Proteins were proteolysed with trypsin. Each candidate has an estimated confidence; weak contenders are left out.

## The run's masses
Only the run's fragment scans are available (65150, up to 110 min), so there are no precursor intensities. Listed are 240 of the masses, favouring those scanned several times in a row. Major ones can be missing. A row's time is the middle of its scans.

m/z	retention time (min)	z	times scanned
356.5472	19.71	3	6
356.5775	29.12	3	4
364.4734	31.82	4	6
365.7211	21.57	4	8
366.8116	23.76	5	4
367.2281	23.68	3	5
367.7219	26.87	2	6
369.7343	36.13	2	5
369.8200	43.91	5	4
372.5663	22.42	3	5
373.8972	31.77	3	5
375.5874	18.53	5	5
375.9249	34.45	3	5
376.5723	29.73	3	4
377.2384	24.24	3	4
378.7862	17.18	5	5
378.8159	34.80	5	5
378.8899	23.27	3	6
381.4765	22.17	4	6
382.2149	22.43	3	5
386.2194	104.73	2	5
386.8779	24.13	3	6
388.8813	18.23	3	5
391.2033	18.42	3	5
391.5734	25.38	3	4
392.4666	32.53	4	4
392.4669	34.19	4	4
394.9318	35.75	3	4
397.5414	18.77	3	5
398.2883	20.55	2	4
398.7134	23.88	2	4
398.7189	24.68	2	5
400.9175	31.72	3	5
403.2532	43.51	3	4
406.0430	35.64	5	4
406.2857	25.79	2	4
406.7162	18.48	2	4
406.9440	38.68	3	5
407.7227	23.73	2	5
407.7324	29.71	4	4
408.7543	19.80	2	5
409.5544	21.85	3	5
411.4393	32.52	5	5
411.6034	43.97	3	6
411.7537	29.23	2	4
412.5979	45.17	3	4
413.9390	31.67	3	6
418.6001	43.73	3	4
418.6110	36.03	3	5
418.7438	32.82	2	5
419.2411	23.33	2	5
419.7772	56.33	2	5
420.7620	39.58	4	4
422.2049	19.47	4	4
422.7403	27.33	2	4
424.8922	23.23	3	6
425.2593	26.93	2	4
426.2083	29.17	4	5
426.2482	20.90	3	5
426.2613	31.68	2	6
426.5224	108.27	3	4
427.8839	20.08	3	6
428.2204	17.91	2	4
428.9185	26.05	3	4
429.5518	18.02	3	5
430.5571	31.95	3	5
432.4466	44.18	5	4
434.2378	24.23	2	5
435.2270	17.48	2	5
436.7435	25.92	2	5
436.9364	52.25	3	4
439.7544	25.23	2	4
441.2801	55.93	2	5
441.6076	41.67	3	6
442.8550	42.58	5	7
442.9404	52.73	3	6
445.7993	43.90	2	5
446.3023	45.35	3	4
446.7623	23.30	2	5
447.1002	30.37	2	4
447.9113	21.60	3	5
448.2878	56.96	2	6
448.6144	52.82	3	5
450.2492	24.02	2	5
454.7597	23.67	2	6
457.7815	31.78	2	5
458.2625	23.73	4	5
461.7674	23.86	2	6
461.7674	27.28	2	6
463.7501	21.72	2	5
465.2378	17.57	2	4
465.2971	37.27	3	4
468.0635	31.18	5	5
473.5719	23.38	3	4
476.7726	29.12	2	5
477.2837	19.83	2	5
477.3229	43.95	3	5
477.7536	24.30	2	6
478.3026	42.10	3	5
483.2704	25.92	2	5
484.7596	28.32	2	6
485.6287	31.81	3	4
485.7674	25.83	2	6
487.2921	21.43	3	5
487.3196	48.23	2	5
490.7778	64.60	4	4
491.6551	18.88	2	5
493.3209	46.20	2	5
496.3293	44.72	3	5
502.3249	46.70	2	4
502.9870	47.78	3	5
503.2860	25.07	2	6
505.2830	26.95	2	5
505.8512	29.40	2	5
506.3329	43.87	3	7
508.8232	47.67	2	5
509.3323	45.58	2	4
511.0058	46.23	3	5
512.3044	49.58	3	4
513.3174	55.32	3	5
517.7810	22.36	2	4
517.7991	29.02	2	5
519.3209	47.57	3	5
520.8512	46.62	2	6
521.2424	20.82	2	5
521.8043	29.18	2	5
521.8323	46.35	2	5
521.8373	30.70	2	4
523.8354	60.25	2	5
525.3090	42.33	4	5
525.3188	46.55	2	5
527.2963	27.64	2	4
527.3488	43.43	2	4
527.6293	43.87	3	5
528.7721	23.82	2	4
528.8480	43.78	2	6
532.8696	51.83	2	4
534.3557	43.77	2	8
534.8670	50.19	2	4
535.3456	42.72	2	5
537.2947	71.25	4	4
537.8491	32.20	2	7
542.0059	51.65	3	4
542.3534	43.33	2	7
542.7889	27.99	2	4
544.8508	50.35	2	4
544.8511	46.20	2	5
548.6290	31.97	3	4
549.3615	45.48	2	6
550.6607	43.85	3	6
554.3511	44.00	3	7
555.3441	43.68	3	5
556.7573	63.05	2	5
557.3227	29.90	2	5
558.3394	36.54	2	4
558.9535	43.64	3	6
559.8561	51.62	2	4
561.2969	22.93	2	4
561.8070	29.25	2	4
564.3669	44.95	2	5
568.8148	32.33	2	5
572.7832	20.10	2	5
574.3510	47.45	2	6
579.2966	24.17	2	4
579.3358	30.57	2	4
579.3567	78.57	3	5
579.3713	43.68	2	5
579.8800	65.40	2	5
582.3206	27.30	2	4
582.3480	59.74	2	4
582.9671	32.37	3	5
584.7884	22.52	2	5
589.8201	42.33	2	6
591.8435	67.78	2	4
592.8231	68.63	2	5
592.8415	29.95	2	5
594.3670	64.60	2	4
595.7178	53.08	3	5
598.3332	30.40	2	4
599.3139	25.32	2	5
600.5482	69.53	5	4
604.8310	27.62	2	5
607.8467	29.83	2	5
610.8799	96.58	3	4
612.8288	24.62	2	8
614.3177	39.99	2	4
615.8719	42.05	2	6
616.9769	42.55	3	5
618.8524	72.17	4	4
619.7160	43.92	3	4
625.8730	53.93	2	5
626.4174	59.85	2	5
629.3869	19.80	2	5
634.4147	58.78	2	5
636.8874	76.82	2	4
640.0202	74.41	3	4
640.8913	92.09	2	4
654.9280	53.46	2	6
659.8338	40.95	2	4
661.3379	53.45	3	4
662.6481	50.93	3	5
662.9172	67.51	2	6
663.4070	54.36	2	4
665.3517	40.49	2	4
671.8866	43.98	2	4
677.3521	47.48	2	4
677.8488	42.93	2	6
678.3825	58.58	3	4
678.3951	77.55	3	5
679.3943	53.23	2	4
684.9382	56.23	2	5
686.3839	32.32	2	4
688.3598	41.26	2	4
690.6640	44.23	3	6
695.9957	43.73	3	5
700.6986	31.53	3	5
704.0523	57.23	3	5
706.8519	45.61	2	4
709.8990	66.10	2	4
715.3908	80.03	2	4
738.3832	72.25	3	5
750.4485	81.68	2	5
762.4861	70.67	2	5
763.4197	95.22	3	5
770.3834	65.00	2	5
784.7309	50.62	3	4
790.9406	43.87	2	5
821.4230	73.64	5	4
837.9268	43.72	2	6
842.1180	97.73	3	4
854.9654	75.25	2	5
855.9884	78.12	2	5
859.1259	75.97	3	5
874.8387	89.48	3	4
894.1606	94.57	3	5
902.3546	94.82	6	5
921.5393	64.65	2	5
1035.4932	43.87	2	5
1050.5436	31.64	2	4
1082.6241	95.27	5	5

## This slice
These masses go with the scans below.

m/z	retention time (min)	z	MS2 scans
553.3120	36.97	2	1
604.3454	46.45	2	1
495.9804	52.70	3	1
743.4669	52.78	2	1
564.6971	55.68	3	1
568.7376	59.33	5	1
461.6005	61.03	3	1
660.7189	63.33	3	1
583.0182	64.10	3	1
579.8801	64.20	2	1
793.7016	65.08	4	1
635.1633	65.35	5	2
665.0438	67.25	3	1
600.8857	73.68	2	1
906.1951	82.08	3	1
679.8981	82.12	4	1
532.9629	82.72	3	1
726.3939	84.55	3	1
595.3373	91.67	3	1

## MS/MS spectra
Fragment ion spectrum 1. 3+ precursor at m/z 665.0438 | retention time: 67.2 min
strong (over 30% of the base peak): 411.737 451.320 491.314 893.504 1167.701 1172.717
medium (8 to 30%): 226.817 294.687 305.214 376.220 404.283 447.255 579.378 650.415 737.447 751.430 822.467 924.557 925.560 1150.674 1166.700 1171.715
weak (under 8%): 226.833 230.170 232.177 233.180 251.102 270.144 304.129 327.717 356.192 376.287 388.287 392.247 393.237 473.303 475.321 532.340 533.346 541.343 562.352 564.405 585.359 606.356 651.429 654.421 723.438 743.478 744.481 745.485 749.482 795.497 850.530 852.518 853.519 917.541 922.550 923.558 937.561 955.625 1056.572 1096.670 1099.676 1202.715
Possible peptides: {"[TMTpro]-SVPYAAYSLSAQK[TMTpro]": 0.99}
Peak annotations:
| m/z | ion |
|---|---|
| 491.314 | b2 |
| 893.504 | b6 |
| 451.320 | y1 |
| 751.430 | b4 |
| 822.467 | b5 |
| 737.447 | y4 |
| 579.378 | y2 |
| 650.415 | y3 |
| 305.214 | tag ion |
| 562.352 | y2-NH3 |
| 392.247 | b1 |
| 850.530 | y5 |
| 723.438 | a4 |
| 937.561 | y6 |
| 473.303 | b2-H2O |
| 1056.572 | b7 |

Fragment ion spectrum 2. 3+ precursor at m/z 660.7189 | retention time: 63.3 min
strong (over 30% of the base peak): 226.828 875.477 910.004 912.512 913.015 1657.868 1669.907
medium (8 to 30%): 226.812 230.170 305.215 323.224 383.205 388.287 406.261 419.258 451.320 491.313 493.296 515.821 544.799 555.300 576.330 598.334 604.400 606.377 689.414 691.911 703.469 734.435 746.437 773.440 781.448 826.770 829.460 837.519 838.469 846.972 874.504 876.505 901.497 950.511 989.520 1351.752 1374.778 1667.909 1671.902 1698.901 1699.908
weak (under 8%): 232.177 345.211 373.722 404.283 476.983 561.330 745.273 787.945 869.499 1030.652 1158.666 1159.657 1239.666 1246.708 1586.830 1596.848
Possible peptides: {"[TMTpro]-TSLQTDK[TMTpro]YFIR": 0.99}
Peak annotations:
| m/z | ion |
|---|---|
| 515.821 | y5++ |
| 950.511 | b6 |
| 305.215 | tag ion |
| 691.911 | b7++ |
| 773.440 | b8++ |
| 493.296 | b2 |
| 838.469 | b9-NH3++ |
| 406.261 | b1 |
| 606.377 | b3 |
| 734.435 | b4 |
| 1374.778 | y8 |
| 846.972 | b9++ |
| 598.334 | y4 |
| 787.945 | y10++ |
| 1246.708 | y7 |

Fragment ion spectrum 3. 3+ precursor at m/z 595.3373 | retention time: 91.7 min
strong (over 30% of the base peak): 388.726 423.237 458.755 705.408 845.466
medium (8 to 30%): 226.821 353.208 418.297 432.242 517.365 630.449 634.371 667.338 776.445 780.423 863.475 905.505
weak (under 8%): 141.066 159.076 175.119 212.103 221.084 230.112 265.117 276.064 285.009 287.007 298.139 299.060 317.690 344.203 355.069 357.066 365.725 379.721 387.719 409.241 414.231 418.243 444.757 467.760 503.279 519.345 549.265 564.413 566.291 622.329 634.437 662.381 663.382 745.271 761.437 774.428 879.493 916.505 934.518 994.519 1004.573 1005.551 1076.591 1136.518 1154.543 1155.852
Possible peptides: {"[TMTpro]-LVLC[Carbamidomethyl]DVLTYVER": 0.99}
Peak annotations:
| m/z | ion |
|---|---|
| 517.365 | b2 |
| 418.297 | b1 |
| 667.338 | y5 |
| 780.423 | y6 |
| 905.505 | b5 |
| 630.449 | b3 |
| 566.291 | y4 |
| 175.119 | y1 |
| 1004.573 | b6 |
| 879.493 | y7 |
| 994.519 | y8 |
| 1154.543 | y9 |
| 549.265 | y4-NH3 |

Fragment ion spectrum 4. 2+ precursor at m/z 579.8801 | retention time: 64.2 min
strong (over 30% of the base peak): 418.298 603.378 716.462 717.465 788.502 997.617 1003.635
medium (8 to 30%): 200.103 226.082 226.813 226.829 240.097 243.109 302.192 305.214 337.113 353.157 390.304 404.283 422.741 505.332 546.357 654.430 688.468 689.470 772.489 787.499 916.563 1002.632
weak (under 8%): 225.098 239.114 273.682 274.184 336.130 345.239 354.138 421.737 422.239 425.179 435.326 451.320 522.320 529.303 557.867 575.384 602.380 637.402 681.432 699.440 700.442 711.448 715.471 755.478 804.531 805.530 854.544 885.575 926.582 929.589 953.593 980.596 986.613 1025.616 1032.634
Possible peptides: {"[TMTpro]-VTPIGIVR": 0.90}
Peak annotations:
| m/z | ion |
|---|---|
| 772.489 | b5 |
| 305.214 | tag ion |
| 404.283 | b1 |
| 505.332 | b2 |
| 654.430 | y6 |
| 755.478 | y7 |
| 274.184 | y2 |
| 885.575 | b6 |
| 637.402 | y6-NH3 |
| 715.471 | b4 |
| 602.380 | b3 |

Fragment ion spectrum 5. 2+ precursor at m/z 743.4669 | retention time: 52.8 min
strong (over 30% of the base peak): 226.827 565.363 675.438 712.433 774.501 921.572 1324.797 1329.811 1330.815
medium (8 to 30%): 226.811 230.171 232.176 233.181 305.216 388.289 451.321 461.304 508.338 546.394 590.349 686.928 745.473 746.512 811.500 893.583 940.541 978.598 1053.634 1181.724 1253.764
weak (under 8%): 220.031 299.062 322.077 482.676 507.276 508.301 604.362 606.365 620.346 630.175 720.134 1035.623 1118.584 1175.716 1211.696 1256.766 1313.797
Possible peptides: {"LK[TMTpro]EVFGGK[TMTpro]": 0.99}
Peak annotations:
| m/z | ion |
|---|---|
| 712.433 | y4 |
| 565.363 | y3 |
| 675.438 | b3 |
| 921.572 | b5 |
| 774.501 | b4 |
| 940.541 | y6 |
| 508.338 | y2 |
| 811.500 | y5 |
| 305.216 | tag ion |
| 546.394 | b2 |
| 686.928 | y7++ |
| 746.512 | a4 |
| 978.598 | b6 |
| 451.321 | y1 |
| 893.583 | a5 |
| 1035.623 | b7 |

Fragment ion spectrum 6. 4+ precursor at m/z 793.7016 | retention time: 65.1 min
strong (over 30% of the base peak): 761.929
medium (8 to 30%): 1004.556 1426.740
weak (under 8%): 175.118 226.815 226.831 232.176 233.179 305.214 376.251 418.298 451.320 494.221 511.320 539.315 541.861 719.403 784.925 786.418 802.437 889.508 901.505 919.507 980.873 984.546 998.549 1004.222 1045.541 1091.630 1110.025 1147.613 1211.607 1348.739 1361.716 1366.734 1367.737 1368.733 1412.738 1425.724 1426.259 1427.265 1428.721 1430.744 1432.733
Possible peptides: {"[TMTpro]-LWDAVTGQHDK[TMTpro]DDQAK[TMTpro]K[TMTpro]": 0.90}
Peak annotations:
| m/z | ion |
|---|---|
| 1368.733 | y16-H2O++ |
| 719.403 | b3 |
| 305.214 | tag ion |
| 418.298 | b1 |
| 541.861 | y4++ |
| 451.320 | y1 |
| 1045.541 | b13++ |
| 889.508 | b5 |
| 1091.630 | y11++ |
Another precursor seems to contribute: [TMTpro]-AYM[Oxidation]VSLGIAADR/2 at m/z 793.93, with y1 175.118, b2 539.315, y8 802.437, y9 901.505, y11 1211.607, b11 1412.738

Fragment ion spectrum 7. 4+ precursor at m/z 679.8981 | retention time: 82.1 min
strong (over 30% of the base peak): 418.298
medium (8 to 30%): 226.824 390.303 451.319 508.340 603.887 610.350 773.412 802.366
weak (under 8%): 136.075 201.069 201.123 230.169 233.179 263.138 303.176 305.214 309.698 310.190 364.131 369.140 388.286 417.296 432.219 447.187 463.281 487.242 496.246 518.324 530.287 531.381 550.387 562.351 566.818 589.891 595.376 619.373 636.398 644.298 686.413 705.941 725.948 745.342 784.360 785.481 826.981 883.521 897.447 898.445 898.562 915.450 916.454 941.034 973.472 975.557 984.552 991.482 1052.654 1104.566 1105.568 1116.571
Possible peptides: {"[TMTpro]-LLNEK[TMTpro]PFSDLDSIQGK[TMTpro]": 0.99}
Peak annotations:
| m/z | ion |
|---|---|
| 418.298 | b1 |
| 603.887 | b5++ |
| 390.303 | a1 |
| 508.340 | y2 |
| 451.319 | y1 |
| 636.398 | y3 |
| 305.214 | tag ion |
| 941.034 | b11++ |
| 826.981 | b9++ |
| 619.373 | y3-NH3 |
| 984.552 | b12++ |
| 725.948 | b7++ |
| 447.187 | int. PFSD |
| 595.376 | b5-NH3++ |
| 531.381 | b2 |
| 883.521 | b10++ |
| 201.123 | int. SI |
| 310.190 | y3-NH3++ |
| 562.351 | int. EK[TMTpro] |

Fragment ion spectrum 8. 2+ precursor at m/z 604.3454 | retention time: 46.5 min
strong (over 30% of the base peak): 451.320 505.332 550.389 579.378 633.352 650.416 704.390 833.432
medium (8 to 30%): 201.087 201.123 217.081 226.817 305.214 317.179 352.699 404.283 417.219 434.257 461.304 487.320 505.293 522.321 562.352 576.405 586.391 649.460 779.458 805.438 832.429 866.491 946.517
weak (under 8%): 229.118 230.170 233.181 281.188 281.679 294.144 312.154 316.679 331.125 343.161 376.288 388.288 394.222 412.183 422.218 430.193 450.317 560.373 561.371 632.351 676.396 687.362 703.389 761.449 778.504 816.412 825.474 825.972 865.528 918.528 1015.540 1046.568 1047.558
Possible peptides: {"DLNSEVVK[TMTpro]": 0.99}
Peak annotations:
| m/z | ion |
|---|---|
| 451.320 | y1 |
| 550.389 | y2 |
| 649.460 | y3 |
| 201.123 | a2 |
| 305.214 | tag ion |
| 229.118 | b2 |
| 343.161 | b3 |
| 412.183 | b4-H2O |
| 865.528 | y5 |
| 778.504 | y4 |
| 430.193 | b4 |

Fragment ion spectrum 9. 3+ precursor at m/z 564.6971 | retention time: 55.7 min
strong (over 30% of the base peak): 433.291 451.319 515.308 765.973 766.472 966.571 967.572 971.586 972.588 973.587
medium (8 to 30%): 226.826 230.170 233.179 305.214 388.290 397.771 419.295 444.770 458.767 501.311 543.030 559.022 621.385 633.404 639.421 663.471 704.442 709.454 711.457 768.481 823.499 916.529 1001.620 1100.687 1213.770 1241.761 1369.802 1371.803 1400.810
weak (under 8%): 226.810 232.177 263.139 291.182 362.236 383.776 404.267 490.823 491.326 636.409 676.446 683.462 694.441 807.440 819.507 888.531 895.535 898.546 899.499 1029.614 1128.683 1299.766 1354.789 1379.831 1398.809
Possible peptides: {"[TMTpro]-RINNNIVLK[TMTpro]": 0.90}
Peak annotations:
| m/z | ion |
|---|---|
| 451.319 | y1 |
| 515.308 | b6++ |
| 458.767 | b5++ |
| 663.471 | y3 |
| 305.214 | tag ion |
| 621.385 | b8++ |
| 1001.620 | a6 |
| 916.529 | b5 |
| 1241.761 | b8 |
| 1100.687 | a7 |
| 559.022 | precursor-NH3+++ |
| 1213.770 | a8 |
| 1128.683 | b7 |
| 899.499 | b5-NH3 |
| 1029.614 | b6 |
| 888.531 | a5 |

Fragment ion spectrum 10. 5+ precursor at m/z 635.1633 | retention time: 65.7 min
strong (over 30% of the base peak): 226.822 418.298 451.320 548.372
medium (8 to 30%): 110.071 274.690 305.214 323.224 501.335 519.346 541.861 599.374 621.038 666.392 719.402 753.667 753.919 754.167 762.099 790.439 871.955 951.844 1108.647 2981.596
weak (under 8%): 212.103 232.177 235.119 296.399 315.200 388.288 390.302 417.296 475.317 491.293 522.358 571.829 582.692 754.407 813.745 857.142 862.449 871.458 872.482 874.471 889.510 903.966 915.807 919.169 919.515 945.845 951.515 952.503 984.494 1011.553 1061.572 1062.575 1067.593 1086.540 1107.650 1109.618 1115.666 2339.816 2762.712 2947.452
The same neutral mass as scan 6, in a different charge state. Shared peaks include that scan's b1, b3, b5, y1 and y4++.
Possible peptides: {"[TMTpro]-LWDAVTGQHDK[TMTpro]DDQAK[TMTpro]K[TMTpro]": 0.98}
Peak annotations:
| m/z | ion |
|---|---|
| 451.320 | y1 |
| 418.298 | b1 |
| 719.402 | b3 |
| 790.439 | b4 |
| 110.071 | immonium H |
| 541.861 | y4++ |
| 666.392 | y9+++ |
| 599.374 | y5++ |
| 305.214 | tag ion |
| 889.510 | b5 |
| 390.302 | a1 |

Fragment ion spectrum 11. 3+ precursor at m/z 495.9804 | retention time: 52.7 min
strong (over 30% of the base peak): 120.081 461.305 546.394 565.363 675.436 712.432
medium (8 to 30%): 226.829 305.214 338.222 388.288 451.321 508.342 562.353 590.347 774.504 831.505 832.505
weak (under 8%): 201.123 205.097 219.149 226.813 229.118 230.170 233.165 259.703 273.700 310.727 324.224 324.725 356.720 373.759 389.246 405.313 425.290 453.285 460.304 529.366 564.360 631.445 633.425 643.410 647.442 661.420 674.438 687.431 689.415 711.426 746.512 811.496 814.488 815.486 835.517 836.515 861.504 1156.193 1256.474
The same neutral mass as scan 5, at another charge and at about the same time. Recurring here: that scan's b2, b3, b4, y1, y2, y3, y4 and y5.
Possible peptides: {"LK[TMTpro]EVFGGK[TMTpro]": 0.99}
Peak annotations:
| m/z | ion |
|---|---|
| 565.363 | y3 |
| 675.436 | b3 |
| 712.432 | y4 |
| 546.394 | b2 |
| 120.081 | immonium F |
| 508.342 | y2 |
| 305.214 | tag ion |
| 562.353 | int. K[TMTpro]E |
| 338.222 | b3++ |
| 774.504 | b4 |
| 451.321 | y1 |
| 201.123 | int. EV-CO |
| 647.442 | a3 |
| 661.420 | int. K[TMTpro]EV |
| 273.700 | b2++ |
| 746.512 | a4 |
| 205.097 | int. FG |
| 529.366 | b2-NH3 |
| 229.118 | int. EV |
| 811.496 | y5 |
| 643.410 | int. K[TMTpro]EV-H2O |
| 356.720 | y4++ |

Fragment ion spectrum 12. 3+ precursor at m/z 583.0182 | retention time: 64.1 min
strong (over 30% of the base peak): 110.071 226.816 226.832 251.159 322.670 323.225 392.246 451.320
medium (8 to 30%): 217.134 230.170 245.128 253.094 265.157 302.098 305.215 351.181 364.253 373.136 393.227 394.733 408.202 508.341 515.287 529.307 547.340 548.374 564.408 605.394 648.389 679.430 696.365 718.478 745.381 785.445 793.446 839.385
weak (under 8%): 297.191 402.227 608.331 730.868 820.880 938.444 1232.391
Possible peptides: {"[TMTpro]-LQ[Deamidated]THPFLGPK[TMTpro]": 0.98}
Peak annotations:
| m/z | ion |
|---|---|
| 110.071 | immonium H |
| 451.320 | y1 |
| 305.215 | tag ion |
| 605.394 | y3 |
| 393.227 | b4++ |
| 548.374 | y2 |
| 648.389 | b3 |
| 785.445 | b4 |
| 547.340 | b2 |
| 515.287 | b6++ |
| 718.478 | y4 |

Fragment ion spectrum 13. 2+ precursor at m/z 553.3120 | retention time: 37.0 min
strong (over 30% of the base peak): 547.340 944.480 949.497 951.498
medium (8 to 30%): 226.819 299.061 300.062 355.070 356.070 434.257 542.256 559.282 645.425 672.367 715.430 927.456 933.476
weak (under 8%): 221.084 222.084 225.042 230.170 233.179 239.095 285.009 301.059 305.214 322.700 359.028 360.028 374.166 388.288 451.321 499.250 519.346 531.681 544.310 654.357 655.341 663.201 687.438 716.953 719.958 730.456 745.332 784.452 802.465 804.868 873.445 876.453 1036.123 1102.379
Possible peptides: {"[TMTpro]-ELPASER": 0.90}
Peak annotations:
| m/z | ion |
|---|---|
| 547.340 | b2 |
| 672.367 | y6 |
| 434.257 | b1 |
| 542.256 | y5-NH3 |
| 559.282 | y5 |
| 715.430 | b4 |
| 305.214 | tag ion |
| 374.166 | y3-NH3 |
| 544.310 | precursor-H2O++ |
| 519.346 | a2 |
| 687.438 | a4 |
| 655.341 | y6-NH3 |
| 784.452 | b5-H2O |
| 802.465 | b5 |
| 654.357 | y6-H2O |

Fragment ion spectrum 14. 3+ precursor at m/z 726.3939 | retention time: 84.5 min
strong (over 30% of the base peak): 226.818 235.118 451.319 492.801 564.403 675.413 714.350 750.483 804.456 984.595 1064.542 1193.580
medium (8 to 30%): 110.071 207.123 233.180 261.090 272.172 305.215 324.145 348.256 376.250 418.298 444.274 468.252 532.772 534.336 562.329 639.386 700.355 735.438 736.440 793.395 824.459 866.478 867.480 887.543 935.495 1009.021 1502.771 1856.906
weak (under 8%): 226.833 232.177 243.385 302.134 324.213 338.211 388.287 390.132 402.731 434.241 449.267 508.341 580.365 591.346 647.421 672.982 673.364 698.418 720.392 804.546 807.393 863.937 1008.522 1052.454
Possible peptides: {"[TMTpro]-AWLEMEEPHWLK[TMTpro]": 0.99}
Peak annotations:
| m/z | ion |
|---|---|
| 804.456 | b4 |
| 750.483 | y3 |
| 451.319 | y1 |
| 564.403 | y2 |
| 1193.580 | b7 |
| 1064.542 | b6 |
| 235.118 | int. PH |
| 675.413 | b3 |
| 714.350 | b9++ |
| 984.595 | y5 |
| 492.801 | y5++ |
| 444.274 | y4++ |
| 376.250 | b1 |
| 562.329 | b2 |
| 207.123 | int. PH-CO |
| 887.543 | y4 |
| 935.495 | b5 |
| 305.215 | tag ion |
| 261.090 | int. EM |
| 110.071 | immonium H |
| 348.256 | a1 |
| 534.336 | a2 |
| 324.145 | int. HW |
| 1502.771 | y9 |
| 720.392 | precursor-H2O+++ |
| 863.937 | b11++ |
| 390.132 | int. EME |
| 647.421 | a3 |
| 807.393 | b10++ |

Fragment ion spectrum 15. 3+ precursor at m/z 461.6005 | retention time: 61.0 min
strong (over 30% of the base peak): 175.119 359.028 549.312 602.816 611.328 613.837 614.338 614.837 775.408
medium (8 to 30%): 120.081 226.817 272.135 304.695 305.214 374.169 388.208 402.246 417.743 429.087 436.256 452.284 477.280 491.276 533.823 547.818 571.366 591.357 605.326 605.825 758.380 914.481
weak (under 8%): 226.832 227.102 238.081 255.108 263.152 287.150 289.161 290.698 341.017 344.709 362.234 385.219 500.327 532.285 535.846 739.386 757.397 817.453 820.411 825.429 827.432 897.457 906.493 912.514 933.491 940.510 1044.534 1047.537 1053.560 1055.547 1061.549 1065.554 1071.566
Possible peptides: {"[TMTpro]-FRPEFLNR": 0.50, "[TMTpro]-FRPEFINR": 0.50}
Leucine and isoleucine cannot be told apart here.
Peak annotations (best match):
| m/z | ion |
|---|---|
| 775.408 | y6 |
| 549.312 | y4 |
| 175.119 | y1 |
| 120.081 | immonium F |
| 417.743 | b4++ |
| 591.357 | b2-NH3 |
| 452.284 | b1 |
| 304.695 | b2++ |
| 491.276 | b5++ |
| 305.214 | tag ion |
| 402.246 | y3 |
| 272.135 | y2-NH3 |
| 914.481 | y7-NH3 |
| 374.169 | int. PEF |
| 758.380 | y6-NH3 |
| 388.208 | y6++ |
| 547.818 | b6++ |
| 344.709 | b3-NH3++ |
| 289.161 | y2 |
| 817.453 | b4-NH3 |
| 757.397 | y6-H2O |
| 532.285 | y4-NH3 |
| 385.219 | y3-NH3 |

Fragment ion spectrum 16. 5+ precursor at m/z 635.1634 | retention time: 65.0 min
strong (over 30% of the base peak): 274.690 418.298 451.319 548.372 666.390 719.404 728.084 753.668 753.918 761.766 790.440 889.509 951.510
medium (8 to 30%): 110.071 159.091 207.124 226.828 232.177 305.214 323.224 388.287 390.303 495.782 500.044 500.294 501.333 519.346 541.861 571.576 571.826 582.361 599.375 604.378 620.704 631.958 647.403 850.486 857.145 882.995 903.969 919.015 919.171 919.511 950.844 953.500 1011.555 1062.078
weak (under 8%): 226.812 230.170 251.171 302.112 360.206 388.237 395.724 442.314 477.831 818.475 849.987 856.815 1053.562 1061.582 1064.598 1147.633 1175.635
Same precursor as scan 10. Recurring here: scan 10's b1, b3, b4, b5, y1, y4++, y5++ and y9+++.
Possible peptides: {"[TMTpro]-LWDAVTGQHDK[TMTpro]DDQAK[TMTpro]K[TMTpro]": 0.99}
Peak annotations:
| m/z | ion |
|---|---|
| 719.404 | b3 |
| 790.440 | b4 |
| 418.298 | b1 |
| 761.766 | y12+++ |
| 451.319 | y1 |
| 728.084 | y11+++ |
| 666.390 | y9+++ |
| 889.509 | b5 |
| 541.861 | y4++ |
| 620.704 | y8+++ |
| 305.214 | tag ion |
| 110.071 | immonium H |
| 599.375 | y5++ |
| 582.361 | y7+++ |
| 390.303 | a1 |
| 604.378 | b2 |
| 159.091 | immonium W |
| 857.145 | y15+++ isotope |
| 477.831 | y3++ |
| 1175.635 | b8 |
| 818.475 | y14+++ |
| 856.815 | y15+++ |
| 442.314 | y2++ |
| 302.112 | int. WD |

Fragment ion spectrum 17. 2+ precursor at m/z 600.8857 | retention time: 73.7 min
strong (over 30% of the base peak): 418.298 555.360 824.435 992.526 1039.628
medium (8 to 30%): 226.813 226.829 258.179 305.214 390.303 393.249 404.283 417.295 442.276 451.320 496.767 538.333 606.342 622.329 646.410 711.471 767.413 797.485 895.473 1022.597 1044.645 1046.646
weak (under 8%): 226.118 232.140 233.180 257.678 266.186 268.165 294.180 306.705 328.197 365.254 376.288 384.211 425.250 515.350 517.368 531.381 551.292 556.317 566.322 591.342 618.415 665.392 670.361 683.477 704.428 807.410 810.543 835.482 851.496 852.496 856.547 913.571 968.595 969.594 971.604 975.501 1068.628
Possible peptides: {"[TMTpro]-VLEPLGIR": 0.60, "[TMTpro]-VLEPLGLR": 0.35}
Leucine and isoleucine cannot be told apart here.
Peak annotations (best match):
| m/z | ion |
|---|---|
| 555.360 | y5 |
| 646.410 | b3 |
| 404.283 | b1 |
| 305.214 | tag ion |
| 538.333 | y5-NH3 |
| 797.485 | y7 |
| 517.368 | b2 |
| 913.571 | b6 |
| 376.288 | a1 |
| 328.197 | y3-NH3 |
| 856.547 | b5 |
| 618.415 | a3 |
Another precursor seems to contribute: [TMTpro]-LPPVVPAGPNNPLGR/3 at m/z 601.36, with y2 232.140, y4 442.276, b2 515.350, y5 556.317, y6 670.361, b4 711.471, y7 767.413, b5 810.543, y8 824.435, y9 895.473, y10 992.526

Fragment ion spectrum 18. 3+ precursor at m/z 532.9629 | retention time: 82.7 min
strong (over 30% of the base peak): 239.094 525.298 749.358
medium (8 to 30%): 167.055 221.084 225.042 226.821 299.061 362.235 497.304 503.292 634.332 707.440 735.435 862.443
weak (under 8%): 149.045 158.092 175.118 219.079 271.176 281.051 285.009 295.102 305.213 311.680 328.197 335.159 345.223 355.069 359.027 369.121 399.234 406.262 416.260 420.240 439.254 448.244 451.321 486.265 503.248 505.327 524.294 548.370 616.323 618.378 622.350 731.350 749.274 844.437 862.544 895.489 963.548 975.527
Possible peptides: {"[TMTpro]-GYPLLDMSAGLR": 0.99}
Peak annotations:
| m/z | ion |
|---|---|
| 525.298 | b2 |
| 749.358 | y7 |
| 735.435 | b4 |
| 634.332 | y6 |
| 503.292 | y5 |
| 862.443 | y8 |
| 497.304 | a2 |
| 362.235 | b1 |
| 707.440 | a4 |
| 416.260 | y4 |
| 175.118 | y1 |
| 345.223 | y3 |
| 963.548 | b6 |
| 158.092 | y1-NH3 |
| 328.197 | y3-NH3 |
| 219.079 | int. MS |
| 622.350 | b3 |
| 399.234 | y4-NH3 |
| 439.254 | int. PLLD |
| 305.213 | tag ion |
| 731.350 | y7-H2O |
| 975.527 | y9 |
| 271.176 | y2-NH3 |
| 486.265 | y5-NH3 |
| 616.323 | y6-H2O |
| 844.437 | y8-H2O |

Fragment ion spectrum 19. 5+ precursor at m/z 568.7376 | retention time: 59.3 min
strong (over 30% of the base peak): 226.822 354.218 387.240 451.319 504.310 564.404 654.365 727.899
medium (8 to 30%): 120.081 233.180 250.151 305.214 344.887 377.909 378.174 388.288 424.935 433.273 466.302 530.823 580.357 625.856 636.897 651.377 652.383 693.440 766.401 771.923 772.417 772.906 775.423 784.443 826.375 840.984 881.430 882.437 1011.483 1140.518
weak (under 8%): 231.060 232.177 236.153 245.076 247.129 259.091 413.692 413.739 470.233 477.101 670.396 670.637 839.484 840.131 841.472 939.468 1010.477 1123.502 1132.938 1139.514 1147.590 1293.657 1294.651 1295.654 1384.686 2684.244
Possible peptides: {"[TMTpro]-GHK[TMTpro]EVLIFGGQEVETK[TMTpro]R": 0.99}
Peak annotations:
| m/z | ion |
|---|---|
| 354.218 | b4+++ |
| 387.240 | b5+++ |
| 727.899 | y10++ |
| 654.365 | y9++ |
| 580.357 | b5++ |
| 305.214 | tag ion |
| 636.897 | b6++ |
| 120.081 | immonium F |
| 530.823 | b4++ |
| 693.440 | b7++ |
| 784.443 | y11++ |
| 424.935 | b6+++ |
| 250.151 | b2++ |
| 625.856 | y8++ |
| 466.302 | b3++ |
| 840.984 | y12++ |
Another precursor seems to contribute: [TMTpro]-QAFDDEELK[TMTpro]/3 at m/z 568.31, with y1 451.319, b2 504.310, y2 564.404, b3 651.377, b4 766.401, b5 881.430, b6 1010.477, b7 1139.514

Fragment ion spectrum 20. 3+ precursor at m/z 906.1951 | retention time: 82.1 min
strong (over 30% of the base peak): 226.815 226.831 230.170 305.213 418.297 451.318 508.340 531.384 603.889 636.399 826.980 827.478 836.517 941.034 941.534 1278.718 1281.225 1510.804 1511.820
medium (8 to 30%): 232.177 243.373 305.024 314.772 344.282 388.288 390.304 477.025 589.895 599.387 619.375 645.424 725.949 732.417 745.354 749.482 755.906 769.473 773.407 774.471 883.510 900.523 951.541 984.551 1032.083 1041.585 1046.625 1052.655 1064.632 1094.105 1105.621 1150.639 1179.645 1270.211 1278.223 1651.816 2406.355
The same neutral mass as scan 7, in a different charge state and at about the same time. The peaks in common include scan 7's b7++, b9++, b10++, b11++, b12++, y1, y2 and y3.
Possible peptides: {"[TMTpro]-LLNEK[TMTpro]PFSDLDSIQGK[TMTpro]": 0.99}
Peak annotations:
| m/z | ion |
|---|---|
| 508.340 | y2 |
| 636.399 | y3 |
| 827.478 | b9++ isotope |
| 603.889 | b5++ |
| 418.297 | b1 |
| 451.318 | y1 |
| 941.534 | b11++ isotope |
| 836.517 | y5 |
| 826.980 | b9++ |
| 305.213 | tag ion |
| 1511.820 | y11 isotope |
| 1510.804 | y11 |
| 941.034 | b11++ |
| 531.384 | b2 |
| 951.541 | y6 |
| 984.551 | b12++ |
| 774.471 | b4 |
| 725.949 | b7++ |
| 749.482 | y4 |
| 390.304 | a1 |
| 1064.632 | y7 |
| 900.523 | precursor-NH3+++ |
| 883.510 | b10++ |
| 1046.625 | y7-H2O |
| 645.424 | b3 |
| 755.906 | y11++ |
| 769.473 | b8++ |
| 1032.083 | b13-H2O++ |
| 1179.645 | y8 |
| 619.375 | y3-NH3 |

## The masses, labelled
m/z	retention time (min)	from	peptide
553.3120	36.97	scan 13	[TMTpro]-ELPASER
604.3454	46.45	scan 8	DLNSEVVK[TMTpro]
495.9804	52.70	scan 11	LK[TMTpro]EVFGGK[TMTpro]
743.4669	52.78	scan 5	LK[TMTpro]EVFGGK[TMTpro]
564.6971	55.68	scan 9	[TMTpro]-RINNNIVLK[TMTpro]
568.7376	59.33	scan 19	[TMTpro]-GHK[TMTpro]EVLIFGGQEVETK[TMTpro]R
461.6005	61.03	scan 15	[TMTpro]-FRPEFLNR (I or L uncertain)
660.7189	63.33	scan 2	[TMTpro]-TSLQTDK[TMTpro]YFIR
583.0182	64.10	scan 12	[TMTpro]-LQ[Deamidated]THPFLGPK[TMTpro]
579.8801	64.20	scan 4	[TMTpro]-VTPIGIVR
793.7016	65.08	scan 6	[TMTpro]-LWDAVTGQHDK[TMTpro]DDQAK[TMTpro]K[TMTpro]
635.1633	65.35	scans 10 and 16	[TMTpro]-LWDAVTGQHDK[TMTpro]DDQAK[TMTpro]K[TMTpro]
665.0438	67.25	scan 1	[TMTpro]-SVPYAAYSLSAQK[TMTpro]
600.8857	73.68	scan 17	[TMTpro]-VLEPLGIR (I or L uncertain)
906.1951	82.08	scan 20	[TMTpro]-LLNEK[TMTpro]PFSDLDSIQGK[TMTpro]
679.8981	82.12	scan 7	[TMTpro]-LLNEK[TMTpro]PFSDLDSIQGK[TMTpro]
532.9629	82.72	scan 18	[TMTpro]-GYPLLDMSAGLR
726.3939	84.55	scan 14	[TMTpro]-AWLEMEEPHWLK[TMTpro]
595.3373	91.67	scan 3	[TMTpro]-LVLC[Carbamidomethyl]DVLTYVER